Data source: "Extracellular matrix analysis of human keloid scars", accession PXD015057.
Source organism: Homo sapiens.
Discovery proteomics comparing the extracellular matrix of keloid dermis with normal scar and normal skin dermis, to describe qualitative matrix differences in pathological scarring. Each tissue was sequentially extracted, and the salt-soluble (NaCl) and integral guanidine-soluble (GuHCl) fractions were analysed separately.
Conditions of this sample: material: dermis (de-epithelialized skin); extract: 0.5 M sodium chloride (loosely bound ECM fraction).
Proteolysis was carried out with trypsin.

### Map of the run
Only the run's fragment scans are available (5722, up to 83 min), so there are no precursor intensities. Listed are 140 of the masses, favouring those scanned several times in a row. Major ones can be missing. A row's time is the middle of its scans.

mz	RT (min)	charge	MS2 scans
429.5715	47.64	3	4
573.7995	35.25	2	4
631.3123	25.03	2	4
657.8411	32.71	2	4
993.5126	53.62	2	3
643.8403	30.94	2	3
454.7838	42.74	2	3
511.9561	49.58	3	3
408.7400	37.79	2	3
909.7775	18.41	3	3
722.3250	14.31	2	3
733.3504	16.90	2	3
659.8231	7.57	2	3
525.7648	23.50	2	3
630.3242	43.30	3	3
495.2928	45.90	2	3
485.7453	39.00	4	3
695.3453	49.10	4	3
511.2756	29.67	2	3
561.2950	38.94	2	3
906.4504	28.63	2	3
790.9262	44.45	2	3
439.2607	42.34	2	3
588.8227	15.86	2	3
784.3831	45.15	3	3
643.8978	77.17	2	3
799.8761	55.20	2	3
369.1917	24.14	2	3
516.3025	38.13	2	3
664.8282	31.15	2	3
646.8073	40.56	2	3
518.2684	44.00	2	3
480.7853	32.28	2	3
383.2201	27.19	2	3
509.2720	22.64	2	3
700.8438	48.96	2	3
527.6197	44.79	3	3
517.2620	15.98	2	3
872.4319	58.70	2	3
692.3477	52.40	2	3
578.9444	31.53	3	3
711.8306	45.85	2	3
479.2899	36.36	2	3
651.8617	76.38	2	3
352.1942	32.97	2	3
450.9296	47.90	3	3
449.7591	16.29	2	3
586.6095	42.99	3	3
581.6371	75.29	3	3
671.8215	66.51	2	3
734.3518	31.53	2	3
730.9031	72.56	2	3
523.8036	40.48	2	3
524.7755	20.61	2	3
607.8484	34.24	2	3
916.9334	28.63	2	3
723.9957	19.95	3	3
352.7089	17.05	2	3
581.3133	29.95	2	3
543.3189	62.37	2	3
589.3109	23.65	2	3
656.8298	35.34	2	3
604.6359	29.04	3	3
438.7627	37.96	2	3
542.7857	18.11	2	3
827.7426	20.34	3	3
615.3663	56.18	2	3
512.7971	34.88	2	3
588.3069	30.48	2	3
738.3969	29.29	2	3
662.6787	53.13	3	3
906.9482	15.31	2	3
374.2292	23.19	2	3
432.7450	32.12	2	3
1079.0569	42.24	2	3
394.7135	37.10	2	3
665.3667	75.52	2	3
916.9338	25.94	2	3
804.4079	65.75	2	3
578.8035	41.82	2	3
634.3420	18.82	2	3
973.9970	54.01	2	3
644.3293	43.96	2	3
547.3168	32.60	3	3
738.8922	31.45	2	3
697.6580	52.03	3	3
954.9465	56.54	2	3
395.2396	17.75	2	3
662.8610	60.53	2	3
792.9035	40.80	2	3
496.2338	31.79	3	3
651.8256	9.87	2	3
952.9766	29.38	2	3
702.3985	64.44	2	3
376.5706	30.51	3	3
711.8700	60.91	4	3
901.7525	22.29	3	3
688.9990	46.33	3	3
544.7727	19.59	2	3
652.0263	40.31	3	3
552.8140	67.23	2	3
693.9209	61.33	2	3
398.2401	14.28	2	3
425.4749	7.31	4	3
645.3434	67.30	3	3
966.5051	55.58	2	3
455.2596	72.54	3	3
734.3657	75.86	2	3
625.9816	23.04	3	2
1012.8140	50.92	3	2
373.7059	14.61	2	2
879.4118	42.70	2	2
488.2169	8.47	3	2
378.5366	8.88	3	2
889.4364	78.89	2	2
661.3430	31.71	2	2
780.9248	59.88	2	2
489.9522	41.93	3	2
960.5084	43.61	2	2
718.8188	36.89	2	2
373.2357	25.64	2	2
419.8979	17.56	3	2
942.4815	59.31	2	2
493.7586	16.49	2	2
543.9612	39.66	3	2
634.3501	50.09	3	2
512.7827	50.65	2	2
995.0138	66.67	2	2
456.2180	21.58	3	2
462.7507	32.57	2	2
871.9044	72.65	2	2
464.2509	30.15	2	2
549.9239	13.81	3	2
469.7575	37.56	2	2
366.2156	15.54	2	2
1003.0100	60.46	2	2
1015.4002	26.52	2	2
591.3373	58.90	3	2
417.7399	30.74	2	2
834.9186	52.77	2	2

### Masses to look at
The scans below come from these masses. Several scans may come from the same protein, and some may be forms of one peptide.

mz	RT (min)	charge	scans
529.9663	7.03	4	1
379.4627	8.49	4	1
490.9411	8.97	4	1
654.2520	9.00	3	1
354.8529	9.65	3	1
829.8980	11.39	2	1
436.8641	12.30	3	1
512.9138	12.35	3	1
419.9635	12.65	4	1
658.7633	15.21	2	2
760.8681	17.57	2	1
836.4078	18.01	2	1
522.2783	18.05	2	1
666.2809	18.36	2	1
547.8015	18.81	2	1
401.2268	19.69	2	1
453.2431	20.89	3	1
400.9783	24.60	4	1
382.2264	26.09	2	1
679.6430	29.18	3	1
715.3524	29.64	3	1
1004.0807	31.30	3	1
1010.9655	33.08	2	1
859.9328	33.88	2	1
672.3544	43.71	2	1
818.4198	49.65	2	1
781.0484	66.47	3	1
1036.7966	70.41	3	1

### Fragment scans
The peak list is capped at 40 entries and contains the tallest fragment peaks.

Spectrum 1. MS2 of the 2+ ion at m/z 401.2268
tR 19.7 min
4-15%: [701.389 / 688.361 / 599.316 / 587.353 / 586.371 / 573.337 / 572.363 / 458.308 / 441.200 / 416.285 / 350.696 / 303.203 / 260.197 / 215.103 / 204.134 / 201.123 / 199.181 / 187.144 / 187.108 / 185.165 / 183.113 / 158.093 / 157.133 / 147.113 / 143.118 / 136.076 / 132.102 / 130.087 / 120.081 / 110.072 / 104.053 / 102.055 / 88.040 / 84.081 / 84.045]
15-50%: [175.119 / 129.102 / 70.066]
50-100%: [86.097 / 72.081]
Fragment matches: y(1) +K 147.11 | y(2) +G 204.13 | y(6) 587.35 | b(2) +TP[Oxidation] 215.10 | y(1)-H2O 129.10 | y(1)-NH3 130.09 | a(2) 187.11 | imm(P) 70.07 | imm(K-NH3) 84.08
Plausible peptides:
  TP[Oxidation]AKSPGK [70%]
  LDLGAQGK [10%]
  another sequence or form [20%]

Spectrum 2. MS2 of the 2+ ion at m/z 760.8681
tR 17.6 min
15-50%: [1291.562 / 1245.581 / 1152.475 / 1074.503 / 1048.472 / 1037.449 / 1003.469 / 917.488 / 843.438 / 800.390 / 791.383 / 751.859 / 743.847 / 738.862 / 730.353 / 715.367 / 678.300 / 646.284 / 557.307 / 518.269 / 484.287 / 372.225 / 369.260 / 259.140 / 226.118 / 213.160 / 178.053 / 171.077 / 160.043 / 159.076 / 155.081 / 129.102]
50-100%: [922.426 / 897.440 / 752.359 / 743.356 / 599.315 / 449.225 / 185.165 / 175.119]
Fragment matches: y(1) +R 175.12 | y(5) 518.27 | y(6) +C[Carbamidomethyl] 678.30 | y(7) +L 791.38 | y(8) +M 922.43 | y(9) +D 1037.45 | y(10) +D 1152.48 | b(2) +IV 213.16 | b(3) +R 369.26 | b(4) +D 484.29 | b(5) +D 599.32 | b(6) +M 730.35 | b(7) +L 843.44 | b(8) +C[Carbamidomethyl] 1003.47 | b(9) +A 1074.50 | b(11) +GN 1245.58 | y(2)-NH3 259.14 | y(11)-NH3 1291.56 | y(11)-NH3 2+ 646.28 | a(2) 185.17 | p-H2O 2+ 751.86 | p-NH3 2+ 752.36
Plausible peptides:
  IVRDDMLC[Carbamidomethyl]AGNTR [99%]

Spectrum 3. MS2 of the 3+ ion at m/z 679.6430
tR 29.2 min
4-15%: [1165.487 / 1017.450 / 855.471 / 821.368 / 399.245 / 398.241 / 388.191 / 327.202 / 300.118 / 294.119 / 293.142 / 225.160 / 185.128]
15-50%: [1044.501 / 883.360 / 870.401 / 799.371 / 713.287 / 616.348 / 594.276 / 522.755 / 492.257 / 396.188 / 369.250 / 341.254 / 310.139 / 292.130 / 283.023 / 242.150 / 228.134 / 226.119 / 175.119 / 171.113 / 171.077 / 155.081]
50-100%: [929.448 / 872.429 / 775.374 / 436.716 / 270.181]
Fragment matches: y(1) +R 175.12 | y(4) +P[Oxidation]GF 492.26 | y(7) +PGE 775.37 | y(7) 2+ 388.19 | y(8) +P 872.43 | y(8) 2+ 436.72 | y(9) +G 929.45 | y(16) 2+ 821.37 | b(2) +GP 155.08 | b(5) +P[Oxidation]GA 396.19 | b(10) 883.36 | b(13) +PQG 1165.49 | int. P[Oxidation]G 171.08 | int. PQ 226.12 | int. P[Oxidation]GE 300.12
Plausible peptides:
  GPP[Oxidation]GAP[Oxidation]GEMGPQGPPGEP[Oxidation]GFR [30%]
  another sequence or form [70%]

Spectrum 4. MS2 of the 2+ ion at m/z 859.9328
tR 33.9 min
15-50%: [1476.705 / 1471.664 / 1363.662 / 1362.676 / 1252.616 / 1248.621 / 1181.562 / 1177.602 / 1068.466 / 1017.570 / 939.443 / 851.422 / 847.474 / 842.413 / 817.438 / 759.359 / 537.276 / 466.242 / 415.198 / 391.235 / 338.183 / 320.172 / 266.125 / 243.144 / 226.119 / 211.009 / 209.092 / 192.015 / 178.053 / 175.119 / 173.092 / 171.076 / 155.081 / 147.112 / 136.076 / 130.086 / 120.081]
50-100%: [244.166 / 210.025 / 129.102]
Fragment matches: y(1) +K 147.11 | y(2) +P 244.17 | y(3) +F 391.24 | y(8) 847.47 | y(10) +GI 1017.57 | y(11) +C[Carbamidomethyl] 1177.60 | y(12) +A 1248.62 | y(13) +N 1362.68 | y(14) +N 1476.71 | b(2) +NK 243.14 | y(1)-H2O 129.10 | y(1)-NH3 130.09 | b(2)-NH3 226.12 | p-NH3 2+ 851.42 | imm(F) 120.08
Plausible peptides:
  NKNNAC[Carbamidomethyl]GIANLASFPK [99%]

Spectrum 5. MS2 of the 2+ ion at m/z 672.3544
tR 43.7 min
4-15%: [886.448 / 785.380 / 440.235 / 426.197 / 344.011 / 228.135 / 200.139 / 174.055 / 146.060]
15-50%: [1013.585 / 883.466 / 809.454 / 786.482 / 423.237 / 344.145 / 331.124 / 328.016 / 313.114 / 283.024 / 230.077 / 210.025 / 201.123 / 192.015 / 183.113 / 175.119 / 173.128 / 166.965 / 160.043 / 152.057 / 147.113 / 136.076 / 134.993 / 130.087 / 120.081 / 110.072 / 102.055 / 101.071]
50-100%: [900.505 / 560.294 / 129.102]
Fragment matches: y(1) +R 175.12 | y(3) +TF 423.24 | y(4) +H 560.29 | y(7) +NLI 900.51 | y(8) +I 1013.59 | b(2) +DN 230.08 | b(3) +T 331.12 | b(3)-H2O 313.11 | b(4)-H2O 426.20 | int. IN-CO 200.14 | int. IN 228.14 | imm(H) 110.07 | imm(F) 120.08
Plausible peptides:
  DNTINLIHTFR [99%]

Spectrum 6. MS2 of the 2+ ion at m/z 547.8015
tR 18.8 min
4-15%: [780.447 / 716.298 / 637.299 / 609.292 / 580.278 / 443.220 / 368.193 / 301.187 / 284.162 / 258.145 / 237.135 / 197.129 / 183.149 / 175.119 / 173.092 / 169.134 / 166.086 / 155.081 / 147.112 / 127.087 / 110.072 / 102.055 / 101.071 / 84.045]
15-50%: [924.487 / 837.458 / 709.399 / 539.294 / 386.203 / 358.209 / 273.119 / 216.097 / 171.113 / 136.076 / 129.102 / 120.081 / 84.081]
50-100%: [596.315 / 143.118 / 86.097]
Fragment matches: y(1) +R 175.12 | y(5) 539.29 | y(6) +G 596.32 | y(7) +I 709.40 | y(9) +GA 837.46 | y(10) +S 924.49 | b(2) +GI 171.11 | b(3) +S 258.15 | b(5) +GA 386.20 | b(5)-H2O 368.19 | a(2) 143.12 | a(5) 358.21 | int. GP-CO 127.09 | int. GP 155.08 | int. SGA 216.10 | imm(L/I) 86.10
Plausible peptides:
  GISGAIGPP[Oxidation]GPR [65%]
  another sequence or form [35%]

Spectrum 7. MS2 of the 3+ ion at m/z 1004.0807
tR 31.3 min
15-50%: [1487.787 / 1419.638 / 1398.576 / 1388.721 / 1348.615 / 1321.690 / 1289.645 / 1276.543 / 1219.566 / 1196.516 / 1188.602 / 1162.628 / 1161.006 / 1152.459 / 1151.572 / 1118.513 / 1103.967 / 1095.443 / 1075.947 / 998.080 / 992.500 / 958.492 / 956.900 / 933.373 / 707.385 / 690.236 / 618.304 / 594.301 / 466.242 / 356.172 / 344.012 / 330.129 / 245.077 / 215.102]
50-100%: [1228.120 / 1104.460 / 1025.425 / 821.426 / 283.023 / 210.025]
Fragment matches: y(4) 466.24 | y(5) +Q 594.30 | y(6) +I 707.39 | y(7) +N 821.43 | y(8) +H 958.49 | y(9) +C[Carbamidomethyl] 1118.51 | y(10) +T 1219.57 | y(11) +E 1348.62 | y(12) +A 1419.64 | b(2) +DV 215.10 | b(3) +D 330.13 | b(6) +EC[Carbamidomethyl]A 690.24
Plausible peptides:
  DVDEC[Carbamidomethyl]ALGTHN[Deamidated]C[Carbamidomethyl]SEAETC[Carbamidomethyl]HNIQGSFR at M+2 [85%]
  another sequence or form [15%]

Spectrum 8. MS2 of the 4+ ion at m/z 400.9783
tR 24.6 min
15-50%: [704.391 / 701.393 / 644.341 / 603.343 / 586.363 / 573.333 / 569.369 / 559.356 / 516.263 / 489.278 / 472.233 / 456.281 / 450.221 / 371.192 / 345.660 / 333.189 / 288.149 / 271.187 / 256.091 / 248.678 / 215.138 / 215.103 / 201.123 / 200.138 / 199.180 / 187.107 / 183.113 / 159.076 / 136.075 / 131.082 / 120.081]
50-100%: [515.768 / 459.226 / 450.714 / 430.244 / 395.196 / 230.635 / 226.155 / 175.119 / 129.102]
Fragment matches: y(6) 701.39 | y(11) 2+ 644.34 | b(2) +LT 215.14 | y(1)-H2O 129.10 | y(2)-H2O 226.16 | imm(F) 120.08
Plausible peptides:
  LTVTEDLKNVFPPK [60%]
  another sequence or form [40%]

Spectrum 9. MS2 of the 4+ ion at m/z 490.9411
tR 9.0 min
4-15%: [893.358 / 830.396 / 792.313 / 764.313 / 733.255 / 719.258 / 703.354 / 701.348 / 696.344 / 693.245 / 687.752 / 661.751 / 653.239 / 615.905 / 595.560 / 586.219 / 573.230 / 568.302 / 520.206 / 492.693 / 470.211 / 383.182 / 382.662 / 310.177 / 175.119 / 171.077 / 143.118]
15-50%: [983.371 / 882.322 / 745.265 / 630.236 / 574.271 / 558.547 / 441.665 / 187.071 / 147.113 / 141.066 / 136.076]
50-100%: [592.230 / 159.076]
Fragment matches: y(1) +K 147.11 | y(2) +Y 310.18 | y(3) +C[Carbamidomethyl] 470.21 | y(4) +C[Carbamidomethyl] 630.24 | y(5) +D 745.27 | y(6) +H 882.32 | y(6) 2+ 441.67 | y(7) +T 983.37 | y(11) 3+ 520.21 | y(12) 3+ +D 558.55 | y(13) 3+ +T 592.23 | y(14) 3+ +A 615.91 | b(2) +DA 187.07 | y(10)-NH3 2+ 693.25 | a(2) 159.08 | imm(Y) 136.08
Plausible peptides:
  DATDRC[Carbamidomethyl]C[Carbamidomethyl]VTHDC[Carbamidomethyl]C[Carbamidomethyl]YK [99%]

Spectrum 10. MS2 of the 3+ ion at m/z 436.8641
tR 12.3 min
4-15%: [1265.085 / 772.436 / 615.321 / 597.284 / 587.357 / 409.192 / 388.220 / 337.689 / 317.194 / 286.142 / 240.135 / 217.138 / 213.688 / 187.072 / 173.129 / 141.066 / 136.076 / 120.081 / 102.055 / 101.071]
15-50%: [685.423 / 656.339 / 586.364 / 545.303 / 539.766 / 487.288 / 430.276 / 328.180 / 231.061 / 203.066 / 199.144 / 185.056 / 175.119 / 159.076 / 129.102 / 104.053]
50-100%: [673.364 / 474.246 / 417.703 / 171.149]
Fragment matches: y(1) +R 175.12 | y(6) 2+ 337.69 | y(7) 2+ +C[Carbamidomethyl] 417.70 | y(8) 2+ +L 474.25 | y(9) 2+ +M 539.77 | y(10) 2+ +D 597.28 | b(2) +DD 231.06 | y(7)-NH3 2+ 409.19 | a(2) 203.07 | imm(M) 104.05
Plausible peptides:
  DDMLC[Carbamidomethyl]AGNTRR [99%]

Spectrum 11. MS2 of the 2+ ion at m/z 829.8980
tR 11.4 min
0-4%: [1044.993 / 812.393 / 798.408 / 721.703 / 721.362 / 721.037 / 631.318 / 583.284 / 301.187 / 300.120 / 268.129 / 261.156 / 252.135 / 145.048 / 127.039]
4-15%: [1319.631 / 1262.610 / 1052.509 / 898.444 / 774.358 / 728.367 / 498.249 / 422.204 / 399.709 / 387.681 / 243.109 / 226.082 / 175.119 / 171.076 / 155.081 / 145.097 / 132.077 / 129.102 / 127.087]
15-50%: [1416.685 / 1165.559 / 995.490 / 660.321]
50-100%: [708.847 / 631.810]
Fragment matches: y(1) +R 175.12 | y(7) 631.32 | y(8) +P 728.37 | y(10) +P[Oxidation]G 898.44 | y(11) +P 995.49 | y(11) 2+ 498.25 | y(12) +G 1052.51 | y(13) +P[Oxidation] 1165.56 | y(13) 2+ 583.28 | y(14) +P 1262.61 | y(14) 2+ 631.81 | y(15) +G 1319.63 | y(15) 2+ 660.32 | y(16) +P 1416.69 | y(16) 2+ 708.85 | b(2) +NQ 243.11 | b(2)-NH3 226.08 | int. PG-CO 127.09 | int. PG 155.08 | int. P[Oxidation]G 171.08 | int. PGP 252.14 | int. GPP[Oxidation] 268.13 | int. PGPP[Oxidation]G 422.20
Plausible peptides:
  NQPGPP[Oxidation]GPP[Oxidation]GPP[Oxidation]GSAGAR [75%]
  another sequence or form [25%]

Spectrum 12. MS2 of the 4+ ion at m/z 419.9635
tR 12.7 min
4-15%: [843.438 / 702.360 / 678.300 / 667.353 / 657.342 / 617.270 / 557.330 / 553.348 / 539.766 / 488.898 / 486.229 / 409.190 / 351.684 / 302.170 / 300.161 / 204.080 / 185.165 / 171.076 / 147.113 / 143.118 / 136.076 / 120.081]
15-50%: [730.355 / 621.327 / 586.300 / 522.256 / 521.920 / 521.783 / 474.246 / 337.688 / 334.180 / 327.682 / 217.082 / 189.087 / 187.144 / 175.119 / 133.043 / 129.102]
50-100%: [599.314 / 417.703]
Against scan 2, this peptide measures about 156.10 Da heavier. Recurring here: that scan's b(5), b(6), b(7) and y(1).
Fragment matches: y(1) +R 175.12 | y(5) 2+ 302.17 | y(6) 2+ +A 337.69 | y(7) 2+ +C[Carbamidomethyl] 417.70 | y(8) 2+ +L 474.25 | y(9) 2+ +M 539.77 | y(12) 3+ +RDD 488.90 | y(13) 3+ +V 521.92 | b(5) 599.31 | b(5) 2+ 300.16 | b(6) +M 730.36 | b(7) +L 843.44 | y(5)-NH3 586.30 | y(6)-NH3 657.34 | y(7)-NH3 2+ 409.19 | a(2) 185.17 | a(6) 702.36 | int. VRDD 486.23 | imm(C(cam)) 133.04 | y(13) 3+ isotope 522.26
Plausible peptides:
  IVRDDMLC[Carbamidomethyl]AGNTRR [99%]

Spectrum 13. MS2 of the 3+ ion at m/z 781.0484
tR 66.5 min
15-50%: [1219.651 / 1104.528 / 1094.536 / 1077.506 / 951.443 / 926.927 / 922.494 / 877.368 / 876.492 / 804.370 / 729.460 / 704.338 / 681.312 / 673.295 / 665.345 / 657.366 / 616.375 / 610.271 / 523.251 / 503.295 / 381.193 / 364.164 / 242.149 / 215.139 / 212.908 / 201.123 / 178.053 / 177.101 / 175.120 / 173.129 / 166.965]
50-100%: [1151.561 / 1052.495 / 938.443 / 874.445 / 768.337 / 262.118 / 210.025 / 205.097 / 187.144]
Fragment matches: y(3) +GC[Carbamidomethyl]K 364.16 | y(5) +VM[Oxidation] 610.27 | y(6) +A 681.31 | y(7) +S 768.34 | y(9) +GL 938.44 | y(11) +GV 1094.54 | y(12) +G 1151.56 | b(2) +VT 201.12 | b(11) 1077.51 | y(7)-CH4SO 704.34 | y(9)-CH4SO 874.45 | a(2) 173.13
Plausible peptides:
  VTPGSTC[Carbamidomethyl]AVFGLGGVGLSAVM[Oxidation]GC[Carbamidomethyl]K [90%]

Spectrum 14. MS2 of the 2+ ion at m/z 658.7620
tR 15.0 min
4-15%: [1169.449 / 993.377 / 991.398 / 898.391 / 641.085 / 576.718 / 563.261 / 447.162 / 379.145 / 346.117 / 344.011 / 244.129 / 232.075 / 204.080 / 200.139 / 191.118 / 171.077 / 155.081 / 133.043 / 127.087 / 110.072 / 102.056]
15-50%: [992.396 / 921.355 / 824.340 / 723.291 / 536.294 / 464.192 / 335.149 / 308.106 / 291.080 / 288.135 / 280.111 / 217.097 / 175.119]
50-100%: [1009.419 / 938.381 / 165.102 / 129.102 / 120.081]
Fragment matches: y(1) +R 175.12 | y(2) +C[Carbamidomethyl] 335.15 | y(3) +E 464.19 | y(4) +V 563.26 | y(5) +C[Carbamidomethyl] 723.29 | y(6) +T 824.34 | y(7) +N 938.38 | y(8) +A 1009.42 | y(9) +C[Carbamidomethyl] 1169.45 | b(2) +FC[Carbamidomethyl] 308.11 | b(3) +A 379.15 | y(3)-NH3 447.16 | y(7)-NH3 921.36 | y(8)-NH3 992.40 | y(9)-NH3 2+ 576.72 | a(2) 280.11 | int. C[Carbamidomethyl]A-CO 204.08 | int. C[Carbamidomethyl]A 232.08 | int. C[Carbamidomethyl]AN 346.12 | imm(E) 102.06 | imm(F) 120.08 | imm(C(cam)) 133.04
Plausible peptides:
  FC[Carbamidomethyl]ANTC[Carbamidomethyl]VEC[Carbamidomethyl]R [99%]

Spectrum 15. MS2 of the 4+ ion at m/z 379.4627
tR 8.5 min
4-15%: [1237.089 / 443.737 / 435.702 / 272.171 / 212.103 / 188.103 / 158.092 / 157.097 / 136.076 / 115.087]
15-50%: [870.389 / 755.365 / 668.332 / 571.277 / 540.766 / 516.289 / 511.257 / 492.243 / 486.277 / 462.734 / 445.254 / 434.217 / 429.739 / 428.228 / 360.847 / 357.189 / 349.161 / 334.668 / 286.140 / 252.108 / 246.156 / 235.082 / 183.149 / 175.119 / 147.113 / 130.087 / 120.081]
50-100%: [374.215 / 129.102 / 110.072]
Fragment matches: y(1) +R 175.12 | y(2) +A 246.16 | y(3) +Q 374.22 | y(4) +A 445.25 | y(5) +A 516.29 | b(8) 2+ 443.74 | y(1)-NH3 158.09 | y(3)-NH3 357.19 | y(4)-NH3 428.23 | b(7)-H2O 755.37 | a(2) 188.10 | int. GDL 286.14
Plausible peptides:
  NTKKEGDLIAAQAR [90%]

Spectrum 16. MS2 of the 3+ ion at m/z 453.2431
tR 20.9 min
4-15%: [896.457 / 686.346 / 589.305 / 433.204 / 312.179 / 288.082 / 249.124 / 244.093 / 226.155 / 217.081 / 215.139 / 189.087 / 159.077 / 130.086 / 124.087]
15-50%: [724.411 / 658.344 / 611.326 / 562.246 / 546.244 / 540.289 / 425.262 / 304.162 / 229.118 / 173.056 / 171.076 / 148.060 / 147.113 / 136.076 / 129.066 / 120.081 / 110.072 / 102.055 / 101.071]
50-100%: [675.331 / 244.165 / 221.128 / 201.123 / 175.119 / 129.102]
Fragment matches: y(1) +R 175.12 | y(2) +H 312.18 | y(3) +L 425.26 | y(5) +EG 611.33 | y(6) +L 724.41 | imm(E) 102.06 | imm(H) 110.07
Plausible peptides:
  KMMKDLEGLHR [98%]

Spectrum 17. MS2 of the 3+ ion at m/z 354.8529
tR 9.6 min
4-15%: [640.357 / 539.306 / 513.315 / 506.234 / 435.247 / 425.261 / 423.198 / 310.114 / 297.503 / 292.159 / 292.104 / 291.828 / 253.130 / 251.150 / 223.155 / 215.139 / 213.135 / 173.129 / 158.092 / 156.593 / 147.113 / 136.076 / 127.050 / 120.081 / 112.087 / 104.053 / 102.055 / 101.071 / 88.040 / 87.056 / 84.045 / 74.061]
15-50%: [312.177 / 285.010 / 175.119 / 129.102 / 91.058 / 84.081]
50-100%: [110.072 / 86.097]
Fragment matches: y(1) +R 175.12 | y(2) +H 312.18 | y(2) 2+ 156.59 | y(3) +L 425.26 | y(3) 2+ 213.14 | y(6) +GSA 640.36 | b(4) 423.20 | y(1)-NH3 158.09 | int. LH-CO 223.16 | int. LH 251.15 | imm(E-H2O) 84.05 | imm(L/I) 86.10 | imm(E) 102.06 | imm(H) 110.07 | imm(R-NH3) 112.09
Plausible peptides:
  HGEVGSALHR [90%]

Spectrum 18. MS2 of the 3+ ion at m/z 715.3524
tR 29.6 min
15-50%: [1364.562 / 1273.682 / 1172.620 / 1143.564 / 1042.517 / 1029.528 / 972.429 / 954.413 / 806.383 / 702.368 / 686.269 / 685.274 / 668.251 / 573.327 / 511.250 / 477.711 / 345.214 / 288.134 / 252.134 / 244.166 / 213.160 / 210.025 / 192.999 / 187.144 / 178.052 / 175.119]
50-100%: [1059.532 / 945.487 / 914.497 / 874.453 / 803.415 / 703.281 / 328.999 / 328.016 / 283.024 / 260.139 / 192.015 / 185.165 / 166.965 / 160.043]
Fragment matches: y(2) +PK 244.17 | y(3) +T 345.21 | y(5) +LD 573.33 | y(6) +E 702.37 | y(7) +T 803.42 | y(8) +A 874.45 | y(9) +A 945.49 | y(10) +N 1059.53 | y(11) +I 1172.62 | b(9) 972.43 | b(6)-H2O 685.27 | b(6)-NH3 686.27 | b(9)-H2O 954.41 | b(9)-H2O 2+ 477.71
Plausible peptides:
  EDKESNPATINAATELDTPK [99%]

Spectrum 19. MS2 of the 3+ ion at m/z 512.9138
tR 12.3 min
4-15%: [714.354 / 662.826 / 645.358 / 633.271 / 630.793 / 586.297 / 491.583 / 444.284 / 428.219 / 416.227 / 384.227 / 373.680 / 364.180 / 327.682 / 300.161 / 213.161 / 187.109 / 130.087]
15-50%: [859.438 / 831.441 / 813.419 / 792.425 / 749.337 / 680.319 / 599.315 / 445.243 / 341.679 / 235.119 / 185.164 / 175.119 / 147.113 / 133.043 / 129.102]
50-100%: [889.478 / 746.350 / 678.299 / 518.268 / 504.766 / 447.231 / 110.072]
Relative to scan 2, this peptide measures about 16.00 Da heavier. Shared peaks include scan 2's b(2), b(5), y(1), y(5) and y(6). Shifted by that mass: scan 2's b(6) to 746.35, b(7) to 859.44.
Fragment matches: y(1) +R 175.12 | y(4) +GNT 447.23 | y(5) +A 518.27 | y(6) +C[Carbamidomethyl] 678.30 | b(2) +IV 213.16 | b(5) +RDD 599.32 | b(5) 2+ 300.16 | b(6) +M[Oxidation] 746.35 | b(6) 2+ 373.68 | b(7) +L 859.44 | a(2) 185.16 | a(7) 831.44 | p-CH4SO 3+ 491.58 | imm(C(cam)) 133.04
Plausible peptides:
  IVRDDM[Oxidation]LC[Carbamidomethyl]AGNTR [99%]

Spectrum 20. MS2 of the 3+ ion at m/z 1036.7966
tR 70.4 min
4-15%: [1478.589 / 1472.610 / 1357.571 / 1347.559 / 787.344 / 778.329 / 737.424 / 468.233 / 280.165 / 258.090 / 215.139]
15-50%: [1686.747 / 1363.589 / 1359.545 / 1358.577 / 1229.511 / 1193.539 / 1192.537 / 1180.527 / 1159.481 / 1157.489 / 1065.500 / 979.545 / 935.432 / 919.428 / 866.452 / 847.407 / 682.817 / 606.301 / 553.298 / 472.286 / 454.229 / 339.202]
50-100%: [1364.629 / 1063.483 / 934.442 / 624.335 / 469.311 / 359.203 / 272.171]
Fragment matches: y(2) +PR 272.17 | y(3) +S 359.20 | y(4) +L 472.29 | y(7) +SC[Carbamidomethyl]Q 847.41 | y(8) +S 934.44 | y(9) +E 1063.48 | y(12) +GNE 1363.59 | y(20) 2+ 1157.49 | b(9) 979.55 | a(2) 215.14 | int. PIQ 339.20 | int. PIQD 454.23 | int. PIQDV 553.30 | int. PIQDVA 624.34
Plausible peptides:
  EIPIQDVAIQDFTC[Carbamidomethyl]DGNEESSC[Carbamidomethyl]QLSPR [90%]

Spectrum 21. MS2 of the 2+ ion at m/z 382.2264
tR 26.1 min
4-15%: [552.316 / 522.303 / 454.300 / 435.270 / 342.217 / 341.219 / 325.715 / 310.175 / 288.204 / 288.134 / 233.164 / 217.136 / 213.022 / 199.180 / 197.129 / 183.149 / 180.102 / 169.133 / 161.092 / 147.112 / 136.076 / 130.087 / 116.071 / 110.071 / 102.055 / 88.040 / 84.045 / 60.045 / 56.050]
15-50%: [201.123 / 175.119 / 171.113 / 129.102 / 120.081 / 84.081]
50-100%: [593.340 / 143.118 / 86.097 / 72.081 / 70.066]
Fragment matches: y(1) +R 175.12 | y(2) +L 288.20 | y(3) +F 435.27 | y(4) +S 522.30 | y(5) +A 593.34 | b(2) +AV 171.11 | a(2) 143.12 | imm(S) 60.05 | imm(V) 72.08 | imm(L/I) 86.10 | imm(F) 120.08
Plausible peptides:
  AVASFLR [99%]

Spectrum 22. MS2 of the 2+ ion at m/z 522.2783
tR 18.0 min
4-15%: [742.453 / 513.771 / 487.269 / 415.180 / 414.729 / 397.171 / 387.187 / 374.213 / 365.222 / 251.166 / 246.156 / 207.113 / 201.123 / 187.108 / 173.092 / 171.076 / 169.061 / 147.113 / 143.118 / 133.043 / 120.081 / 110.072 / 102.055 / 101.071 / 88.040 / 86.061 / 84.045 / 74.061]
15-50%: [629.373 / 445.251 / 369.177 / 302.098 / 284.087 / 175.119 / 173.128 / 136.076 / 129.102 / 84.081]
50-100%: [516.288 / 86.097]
Against scan 15, this peptide measures about 471.28 Da lighter. Shared peaks include that scan's y(1), y(2), y(3), y(4) and y(5).
Fragment matches: y(1) +R 175.12 | y(2) +A 246.16 | y(3) +Q 374.21 | y(4) +A 445.25 | y(5) +A 516.29 | y(6) +I 629.37 | y(7) +L 742.45 | b(3) +EGD 302.10 | b(4) +L 415.18 | b(2)-H2O 169.06 | b(3)-H2O 284.09 | b(4)-H2O 397.17 | a(1) 102.06 | a(4) 387.19 | imm(E-H2O) 84.05 | imm(L/I) 86.10 | imm(D) 88.04 | imm(Q) 101.07
Plausible peptides:
  EGDLIAAQAR [99%]

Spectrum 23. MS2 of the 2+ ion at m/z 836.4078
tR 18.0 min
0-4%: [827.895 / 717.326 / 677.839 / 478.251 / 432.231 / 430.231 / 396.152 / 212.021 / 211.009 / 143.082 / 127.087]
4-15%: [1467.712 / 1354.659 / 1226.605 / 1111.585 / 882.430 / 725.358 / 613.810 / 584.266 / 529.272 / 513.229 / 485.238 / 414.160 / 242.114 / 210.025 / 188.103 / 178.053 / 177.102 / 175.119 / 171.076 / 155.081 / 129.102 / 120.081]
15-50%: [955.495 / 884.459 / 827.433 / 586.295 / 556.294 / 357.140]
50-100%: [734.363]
Fragment matches: no assignments
Plausible peptides: not identified

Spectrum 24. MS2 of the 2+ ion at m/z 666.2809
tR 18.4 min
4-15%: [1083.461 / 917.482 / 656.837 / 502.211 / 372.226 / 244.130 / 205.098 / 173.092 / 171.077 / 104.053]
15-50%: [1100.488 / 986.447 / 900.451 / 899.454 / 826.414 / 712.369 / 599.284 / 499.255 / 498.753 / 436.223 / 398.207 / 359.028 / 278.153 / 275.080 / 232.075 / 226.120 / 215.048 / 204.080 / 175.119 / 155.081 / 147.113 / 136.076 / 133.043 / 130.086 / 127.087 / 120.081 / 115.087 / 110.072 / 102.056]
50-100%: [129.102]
Fragment matches: y(1) +K 147.11 | y(2) +M 278.15 | y(4) +GT 436.22 | y(5) +Y 599.28 | y(6) +L 712.37 | y(7) +N 826.41 | y(8) +C[Carbamidomethyl] 986.45 | y(9) +N 1100.49 | b(2) +AC[Carbamidomethyl] 232.08 | y(1)-H2O 129.10 | y(1)-NH3 130.09 | y(9)-NH3 1083.46 | a(2) 204.08 | int. NC[Carbamidomethyl]NL 502.21 | imm(M) 104.05 | imm(C(cam)) 133.04 | imm(Y) 136.08
Plausible peptides:
  AC[Carbamidomethyl]NC[Carbamidomethyl]NLYGTMK [99%]

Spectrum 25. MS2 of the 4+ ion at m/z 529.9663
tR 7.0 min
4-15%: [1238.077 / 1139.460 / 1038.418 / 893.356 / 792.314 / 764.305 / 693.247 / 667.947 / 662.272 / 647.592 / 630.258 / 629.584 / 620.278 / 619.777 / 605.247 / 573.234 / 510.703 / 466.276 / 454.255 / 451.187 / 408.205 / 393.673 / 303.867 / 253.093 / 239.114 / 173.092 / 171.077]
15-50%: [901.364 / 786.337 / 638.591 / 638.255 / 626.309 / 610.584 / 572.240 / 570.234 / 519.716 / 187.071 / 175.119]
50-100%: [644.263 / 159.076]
Compared with scan 9, this peptide measures about 156.10 Da heavier. Recurring here: that scan's b(2). Moved by the same mass: scan 9's y(2) to 466.28 (y(3) here), y(3) to 626.31 (y(4) here), y(4) to 786.34 (y(5) here), y(5) to 901.36 (y(6) here), y(6) to 1038.42 (y(7) here).
Fragment matches: y(1) +R 175.12 | y(3) +YK 466.28 | y(4) +C[Carbamidomethyl] 626.31 | y(5) +C[Carbamidomethyl] 786.34 | y(5) 2+ 393.67 | y(6) +D 901.36 | y(6) 2+ 451.19 | y(7) +H 1038.42 | y(7) 2+ 519.72 | y(8) +T 1139.46 | y(8) 2+ 570.23 | y(9) 2+ +V 619.78 | y(12) 3+ +RC[Carbamidomethyl]C[Carbamidomethyl] 572.24 | y(13) 3+ +D 610.58 | y(14) 3+ +T 644.26 | y(15) 3+ +A 667.95 | b(2) +DA 187.07 | y(7)-H2O 2+ 510.70 | a(2) 159.08 | int. AT 173.09 | int. TH 239.11 | int. HD 253.09 | y(9) 2+ isotope 620.28
Plausible peptides:
  DATDRC[Carbamidomethyl]C[Carbamidomethyl]VTHDC[Carbamidomethyl]C[Carbamidomethyl]YKR [99%]

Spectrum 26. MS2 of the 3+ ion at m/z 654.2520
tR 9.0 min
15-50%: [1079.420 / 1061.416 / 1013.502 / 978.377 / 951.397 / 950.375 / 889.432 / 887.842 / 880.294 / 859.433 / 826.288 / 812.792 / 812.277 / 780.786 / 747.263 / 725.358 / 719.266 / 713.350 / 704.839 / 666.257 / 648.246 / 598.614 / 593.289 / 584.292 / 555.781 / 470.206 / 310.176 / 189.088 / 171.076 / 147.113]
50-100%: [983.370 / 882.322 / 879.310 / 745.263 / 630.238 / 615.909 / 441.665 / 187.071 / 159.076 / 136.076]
Same neutral mass as scan 9, in a different charge state and at about the same time. Shared peaks include that scan's y(2), y(3), y(4), y(5), y(6), y(6) 2+, y(7) and y(14) 3+.
Fragment matches: y(1) +K 147.11 | y(2) +Y 310.18 | y(3) +C[Carbamidomethyl] 470.21 | y(4) +C[Carbamidomethyl] 630.24 | y(5) +D 745.26 | y(6) +H 882.32 | y(6) 2+ 441.67 | y(7) +T 983.37 | y(13) 2+ 887.84 | y(14) 3+ +A 615.91 | b(2) +DA 187.07 | b(7) 879.31 | b(8) +V 978.38 | b(9) +T 1079.42 | b(11) 2+ +HD 666.26 | b(13) 2+ +C[Carbamidomethyl]C[Carbamidomethyl] 826.29 | b(9)-H2O 1061.42 | a(2) 159.08 | a(8) 950.38 | p-H2O 3+ 648.25 | imm(Y) 136.08
Plausible peptides:
  DATDRC[Carbamidomethyl]C[Carbamidomethyl]VTHDC[Carbamidomethyl]C[Carbamidomethyl]YK [99%]

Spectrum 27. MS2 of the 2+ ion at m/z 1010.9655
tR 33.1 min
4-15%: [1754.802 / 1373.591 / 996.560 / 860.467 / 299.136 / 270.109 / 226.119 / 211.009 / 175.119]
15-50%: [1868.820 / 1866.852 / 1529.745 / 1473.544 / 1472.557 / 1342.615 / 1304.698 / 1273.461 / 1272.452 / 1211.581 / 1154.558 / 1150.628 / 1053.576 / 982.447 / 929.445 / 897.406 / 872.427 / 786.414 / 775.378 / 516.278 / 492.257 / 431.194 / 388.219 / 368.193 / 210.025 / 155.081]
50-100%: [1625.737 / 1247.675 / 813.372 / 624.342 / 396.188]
Fragment matches: y(1) +R 175.12 | y(4) +P[Oxidation]GF 492.26 | y(7) +PGE 775.38 | y(8) +P 872.43 | y(9) +G 929.45 | y(11) +PQ 1154.56 | y(12) +G 1211.58 | y(13) +M 1342.62 | y(16) +PGE 1625.74 | y(16) 2+ 813.37 | y(19) +P[Oxidation]GA 1866.85 | y(20) 2+ +P 982.45 | b(2) +GP 155.08 | b(5) +P[Oxidation]GA 396.19 | a(5) 368.19 | int. PQ 226.12
Plausible peptides:
  GPP[Oxidation]GAPGEMGPQGPPGEP[Oxidation]GFR [70%]
  another sequence or form [30%]

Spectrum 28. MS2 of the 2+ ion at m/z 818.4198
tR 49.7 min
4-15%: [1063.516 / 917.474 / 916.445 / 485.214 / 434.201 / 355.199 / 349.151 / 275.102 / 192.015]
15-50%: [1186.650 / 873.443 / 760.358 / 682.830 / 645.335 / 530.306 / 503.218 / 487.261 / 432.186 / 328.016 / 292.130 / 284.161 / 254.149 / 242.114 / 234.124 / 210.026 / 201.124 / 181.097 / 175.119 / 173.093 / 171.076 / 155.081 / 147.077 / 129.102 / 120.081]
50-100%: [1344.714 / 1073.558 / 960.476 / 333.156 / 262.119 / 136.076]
Fragment matches: y(1) +R 175.12 | y(4) +NLQ 530.31 | y(5) +D 645.34 | y(6) +D 760.36 | y(7) +I 873.44 | y(8) +S 960.48 | y(9) +L 1073.56 | y(10) +I 1186.65 | y(12) +GT 1344.71 | b(2) +YQ 292.13 | b(3) +G 349.15 | b(2)-NH3 275.10 | b(4)-H2O 432.19 | int. LS 201.12 | imm(Y) 136.08
Plausible peptides:
  YQGTILSIDDNLQR [99%]

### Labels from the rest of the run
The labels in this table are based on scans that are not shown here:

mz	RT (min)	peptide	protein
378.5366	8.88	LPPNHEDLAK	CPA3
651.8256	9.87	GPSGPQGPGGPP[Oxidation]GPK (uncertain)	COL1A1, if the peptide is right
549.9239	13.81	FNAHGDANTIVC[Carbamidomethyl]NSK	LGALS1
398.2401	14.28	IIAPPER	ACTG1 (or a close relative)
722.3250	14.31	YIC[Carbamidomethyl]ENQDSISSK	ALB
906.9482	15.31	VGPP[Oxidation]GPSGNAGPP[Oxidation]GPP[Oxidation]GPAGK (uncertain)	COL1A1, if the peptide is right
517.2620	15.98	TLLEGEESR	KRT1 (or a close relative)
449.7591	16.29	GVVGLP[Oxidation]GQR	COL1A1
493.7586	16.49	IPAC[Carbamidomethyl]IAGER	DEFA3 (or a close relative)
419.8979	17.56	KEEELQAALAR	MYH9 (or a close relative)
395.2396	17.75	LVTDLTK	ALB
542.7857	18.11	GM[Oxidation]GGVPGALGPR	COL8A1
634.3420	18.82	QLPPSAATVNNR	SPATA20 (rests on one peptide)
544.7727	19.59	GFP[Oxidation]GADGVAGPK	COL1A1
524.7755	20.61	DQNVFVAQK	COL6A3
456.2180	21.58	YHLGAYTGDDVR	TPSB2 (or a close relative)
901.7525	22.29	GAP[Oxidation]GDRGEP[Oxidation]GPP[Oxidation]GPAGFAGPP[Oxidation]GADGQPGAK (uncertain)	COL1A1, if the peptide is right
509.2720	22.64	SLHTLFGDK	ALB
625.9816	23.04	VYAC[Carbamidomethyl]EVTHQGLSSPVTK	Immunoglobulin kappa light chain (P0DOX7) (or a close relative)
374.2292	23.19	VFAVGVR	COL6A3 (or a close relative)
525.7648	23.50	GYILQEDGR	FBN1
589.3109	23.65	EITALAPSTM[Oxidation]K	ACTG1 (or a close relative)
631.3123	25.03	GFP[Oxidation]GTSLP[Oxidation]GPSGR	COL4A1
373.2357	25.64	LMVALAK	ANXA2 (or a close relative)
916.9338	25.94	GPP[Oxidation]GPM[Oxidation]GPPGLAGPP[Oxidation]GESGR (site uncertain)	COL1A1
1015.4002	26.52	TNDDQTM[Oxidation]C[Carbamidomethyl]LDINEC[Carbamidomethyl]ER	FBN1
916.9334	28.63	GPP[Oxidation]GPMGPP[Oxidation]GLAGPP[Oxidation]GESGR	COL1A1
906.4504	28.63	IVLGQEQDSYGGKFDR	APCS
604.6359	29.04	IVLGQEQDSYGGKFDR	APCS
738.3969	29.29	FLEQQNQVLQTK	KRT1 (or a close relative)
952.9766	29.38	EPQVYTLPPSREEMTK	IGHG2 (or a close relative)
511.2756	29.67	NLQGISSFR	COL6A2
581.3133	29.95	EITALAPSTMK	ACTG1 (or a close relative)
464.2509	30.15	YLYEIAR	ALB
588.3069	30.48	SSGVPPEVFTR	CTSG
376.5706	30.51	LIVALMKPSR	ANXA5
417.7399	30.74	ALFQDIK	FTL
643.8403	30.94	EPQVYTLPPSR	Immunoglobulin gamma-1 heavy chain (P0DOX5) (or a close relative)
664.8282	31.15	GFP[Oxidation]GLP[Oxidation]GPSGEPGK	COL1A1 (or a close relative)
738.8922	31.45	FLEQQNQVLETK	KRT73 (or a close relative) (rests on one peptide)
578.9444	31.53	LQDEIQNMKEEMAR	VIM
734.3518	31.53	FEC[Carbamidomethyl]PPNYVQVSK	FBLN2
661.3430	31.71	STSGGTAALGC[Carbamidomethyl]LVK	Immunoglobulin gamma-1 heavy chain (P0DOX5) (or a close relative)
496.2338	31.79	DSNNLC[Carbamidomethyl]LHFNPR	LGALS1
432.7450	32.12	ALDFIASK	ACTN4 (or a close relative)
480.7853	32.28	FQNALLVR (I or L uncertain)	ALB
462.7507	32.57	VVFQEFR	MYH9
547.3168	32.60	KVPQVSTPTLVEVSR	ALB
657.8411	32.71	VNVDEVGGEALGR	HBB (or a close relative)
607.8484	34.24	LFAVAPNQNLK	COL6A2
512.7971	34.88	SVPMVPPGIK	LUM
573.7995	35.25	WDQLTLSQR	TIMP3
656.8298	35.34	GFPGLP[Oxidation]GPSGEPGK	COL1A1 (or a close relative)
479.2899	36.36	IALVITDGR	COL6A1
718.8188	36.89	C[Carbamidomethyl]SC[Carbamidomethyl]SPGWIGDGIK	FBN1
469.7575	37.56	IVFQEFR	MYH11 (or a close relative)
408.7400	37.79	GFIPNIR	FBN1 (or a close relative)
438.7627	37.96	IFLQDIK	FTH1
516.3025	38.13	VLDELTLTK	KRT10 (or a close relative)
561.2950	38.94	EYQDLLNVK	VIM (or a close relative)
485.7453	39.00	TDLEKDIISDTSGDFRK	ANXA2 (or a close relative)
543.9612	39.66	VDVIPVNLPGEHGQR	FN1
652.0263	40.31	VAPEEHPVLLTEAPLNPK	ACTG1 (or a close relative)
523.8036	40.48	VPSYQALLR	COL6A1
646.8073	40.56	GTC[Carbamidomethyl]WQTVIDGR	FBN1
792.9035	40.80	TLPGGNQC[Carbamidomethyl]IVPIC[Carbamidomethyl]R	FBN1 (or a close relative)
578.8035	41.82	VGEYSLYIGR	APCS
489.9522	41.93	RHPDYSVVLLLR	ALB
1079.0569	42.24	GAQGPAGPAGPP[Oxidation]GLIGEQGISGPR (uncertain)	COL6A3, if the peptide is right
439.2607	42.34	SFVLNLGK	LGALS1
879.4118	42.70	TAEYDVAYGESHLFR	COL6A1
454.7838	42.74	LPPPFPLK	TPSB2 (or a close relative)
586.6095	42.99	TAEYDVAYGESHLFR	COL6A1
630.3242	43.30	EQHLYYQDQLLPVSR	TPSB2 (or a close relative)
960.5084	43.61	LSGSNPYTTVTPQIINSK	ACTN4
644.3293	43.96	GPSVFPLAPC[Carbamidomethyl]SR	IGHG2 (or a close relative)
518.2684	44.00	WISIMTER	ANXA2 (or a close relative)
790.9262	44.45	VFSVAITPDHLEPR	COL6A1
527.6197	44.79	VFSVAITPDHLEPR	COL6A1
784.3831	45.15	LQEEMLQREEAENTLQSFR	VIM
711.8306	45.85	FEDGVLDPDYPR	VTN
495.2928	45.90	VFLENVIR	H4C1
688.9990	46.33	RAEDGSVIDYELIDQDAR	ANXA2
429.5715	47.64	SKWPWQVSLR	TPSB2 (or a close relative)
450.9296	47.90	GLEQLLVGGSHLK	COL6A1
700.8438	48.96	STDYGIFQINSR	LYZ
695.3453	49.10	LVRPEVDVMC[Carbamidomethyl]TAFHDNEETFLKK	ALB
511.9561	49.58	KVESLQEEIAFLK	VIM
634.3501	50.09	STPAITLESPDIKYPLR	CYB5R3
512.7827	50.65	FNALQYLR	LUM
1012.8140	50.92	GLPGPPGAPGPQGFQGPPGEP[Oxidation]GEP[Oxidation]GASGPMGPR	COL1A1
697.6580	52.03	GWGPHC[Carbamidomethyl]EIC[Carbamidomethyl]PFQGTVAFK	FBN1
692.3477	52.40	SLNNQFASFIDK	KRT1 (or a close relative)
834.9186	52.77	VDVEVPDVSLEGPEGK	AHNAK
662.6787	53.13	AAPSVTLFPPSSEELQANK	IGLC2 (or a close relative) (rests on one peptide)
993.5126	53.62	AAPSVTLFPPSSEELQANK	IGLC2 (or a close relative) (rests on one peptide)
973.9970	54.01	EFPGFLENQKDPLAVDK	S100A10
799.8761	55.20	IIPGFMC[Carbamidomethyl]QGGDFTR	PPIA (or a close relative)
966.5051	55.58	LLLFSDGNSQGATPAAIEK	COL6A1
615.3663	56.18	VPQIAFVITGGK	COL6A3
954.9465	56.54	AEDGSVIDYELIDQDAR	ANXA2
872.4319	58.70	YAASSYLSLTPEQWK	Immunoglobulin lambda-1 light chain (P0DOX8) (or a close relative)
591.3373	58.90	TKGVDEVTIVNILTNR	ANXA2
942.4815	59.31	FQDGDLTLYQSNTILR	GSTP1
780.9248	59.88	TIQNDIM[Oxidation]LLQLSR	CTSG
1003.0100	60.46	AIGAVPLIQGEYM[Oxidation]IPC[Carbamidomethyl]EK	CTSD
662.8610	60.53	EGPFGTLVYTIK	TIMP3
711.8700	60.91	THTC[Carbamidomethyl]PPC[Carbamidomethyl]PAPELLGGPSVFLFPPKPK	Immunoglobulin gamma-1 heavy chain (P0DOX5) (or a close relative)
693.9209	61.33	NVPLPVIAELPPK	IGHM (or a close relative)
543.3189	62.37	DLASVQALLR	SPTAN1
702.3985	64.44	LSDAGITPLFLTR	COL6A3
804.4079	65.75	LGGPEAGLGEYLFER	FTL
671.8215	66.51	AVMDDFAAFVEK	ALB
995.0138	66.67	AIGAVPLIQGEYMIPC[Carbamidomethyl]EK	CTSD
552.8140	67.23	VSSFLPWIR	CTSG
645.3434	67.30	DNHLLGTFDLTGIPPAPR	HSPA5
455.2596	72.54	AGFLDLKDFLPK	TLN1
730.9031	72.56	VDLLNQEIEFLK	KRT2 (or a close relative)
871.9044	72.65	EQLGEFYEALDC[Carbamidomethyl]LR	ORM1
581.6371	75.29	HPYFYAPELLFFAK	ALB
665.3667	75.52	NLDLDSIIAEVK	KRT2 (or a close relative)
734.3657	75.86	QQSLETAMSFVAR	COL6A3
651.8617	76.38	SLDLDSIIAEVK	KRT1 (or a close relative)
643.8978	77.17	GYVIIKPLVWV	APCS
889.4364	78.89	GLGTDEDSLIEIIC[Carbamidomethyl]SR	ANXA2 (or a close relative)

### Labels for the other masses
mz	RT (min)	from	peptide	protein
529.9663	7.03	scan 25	DATDRC[Carbamidomethyl]C[Carbamidomethyl]VTHDC[Carbamidomethyl]C[Carbamidomethyl]YKR	PLA2G2A
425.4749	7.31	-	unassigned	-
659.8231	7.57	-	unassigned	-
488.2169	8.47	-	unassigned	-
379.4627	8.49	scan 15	NTKKEGDLIAAQAR	LMNA
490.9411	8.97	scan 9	DATDRC[Carbamidomethyl]C[Carbamidomethyl]VTHDC[Carbamidomethyl]C[Carbamidomethyl]YK	PLA2G2A
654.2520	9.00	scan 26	DATDRC[Carbamidomethyl]C[Carbamidomethyl]VTHDC[Carbamidomethyl]C[Carbamidomethyl]YK	PLA2G2A
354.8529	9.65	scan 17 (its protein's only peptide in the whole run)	HGEVGSALHR	C10orf62 (rests on one peptide)
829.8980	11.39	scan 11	NQPGPP[Oxidation]GPP[Oxidation]GPP[Oxidation]GSAGAR (uncertain)	COL12A1, if the peptide is right
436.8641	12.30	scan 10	DDMLC[Carbamidomethyl]AGNTRR	TPSB2 (or a close relative)
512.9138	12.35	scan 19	IVRDDM[Oxidation]LC[Carbamidomethyl]AGNTR	TPSB2 (or a close relative)
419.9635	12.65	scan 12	IVRDDMLC[Carbamidomethyl]AGNTRR	TPSB2 (or a close relative)
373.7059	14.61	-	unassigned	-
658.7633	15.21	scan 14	FC[Carbamidomethyl]ANTC[Carbamidomethyl]VEC[Carbamidomethyl]R	FHL1
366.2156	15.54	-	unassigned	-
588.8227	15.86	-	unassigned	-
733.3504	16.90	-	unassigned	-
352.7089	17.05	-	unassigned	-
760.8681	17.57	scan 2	IVRDDMLC[Carbamidomethyl]AGNTR	TPSB2 (or a close relative)
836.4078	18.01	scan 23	unassigned	-
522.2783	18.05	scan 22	EGDLIAAQAR	LMNA
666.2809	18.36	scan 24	AC[Carbamidomethyl]NC[Carbamidomethyl]NLYGTMK	LAMC1
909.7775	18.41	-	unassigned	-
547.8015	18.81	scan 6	GISGAIGPP[Oxidation]GPR (uncertain)	COL12A1, if the peptide is right
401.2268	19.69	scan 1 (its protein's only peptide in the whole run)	TP[Oxidation]AKSPGK (uncertain)	HP1BP3, if the peptide is right (rests on one peptide)
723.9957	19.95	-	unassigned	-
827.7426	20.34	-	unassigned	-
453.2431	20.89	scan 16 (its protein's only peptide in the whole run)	KMMKDLEGLHR	STIM1 (rests on one peptide)
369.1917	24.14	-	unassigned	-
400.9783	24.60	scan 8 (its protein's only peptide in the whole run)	LTVTEDLKNVFPPK (uncertain)	TRB, if the peptide is right (rests on one peptide)
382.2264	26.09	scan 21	AVASFLR	CPB2
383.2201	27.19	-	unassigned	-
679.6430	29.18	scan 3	GPP[Oxidation]GAP[Oxidation]GEMGPQGPPGEP[Oxidation]GFR (only a guess)	COL4A2, if the peptide is right
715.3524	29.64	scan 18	EDKESNPATINAATELDTPK	TNC
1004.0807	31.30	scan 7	DVDEC[Carbamidomethyl]ALGTHN[Deamidated]C[Carbamidomethyl]SEAETC[Carbamidomethyl]HNIQGSFR at M+2	FBLN2
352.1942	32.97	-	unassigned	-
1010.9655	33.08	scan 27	GPP[Oxidation]GAPGEMGPQGPPGEP[Oxidation]GFR (uncertain)	COL4A2, if the peptide is right
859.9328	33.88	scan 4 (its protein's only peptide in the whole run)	NKNNAC[Carbamidomethyl]GIANLASFPK	CTSK (rests on one peptide)
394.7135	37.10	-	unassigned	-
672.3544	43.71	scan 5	DNTINLIHTFR	ARPC2
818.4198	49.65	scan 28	YQGTILSIDDNLQR	DSG1
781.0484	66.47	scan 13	VTPGSTC[Carbamidomethyl]AVFGLGGVGLSAVM[Oxidation]GC[Carbamidomethyl]K	ADH1B (or a close relative)
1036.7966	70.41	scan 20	EIPIQDVAIQDFTC[Carbamidomethyl]DGNEESSC[Carbamidomethyl]QLSPR	SLIT3

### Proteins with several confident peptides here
- Scans 2, 10, 12 and 19: 3 peptides of Tryptase beta-2 (TPSB2, P20231). These scans cover residues 204-217 of its 275 residues. Each could also come from a close relative.
- Scans 9, 25 and 26: 2 peptides of Phospholipase A2, membrane associated (PLA2G2A, P14555). These scans cover residues 58-73 of its 144 residues.
- Scans 15 and 22: 2 peptides of Prelamin-A/C (LMNA, P02545). These scans cover residues 120-133 of its 664 residues.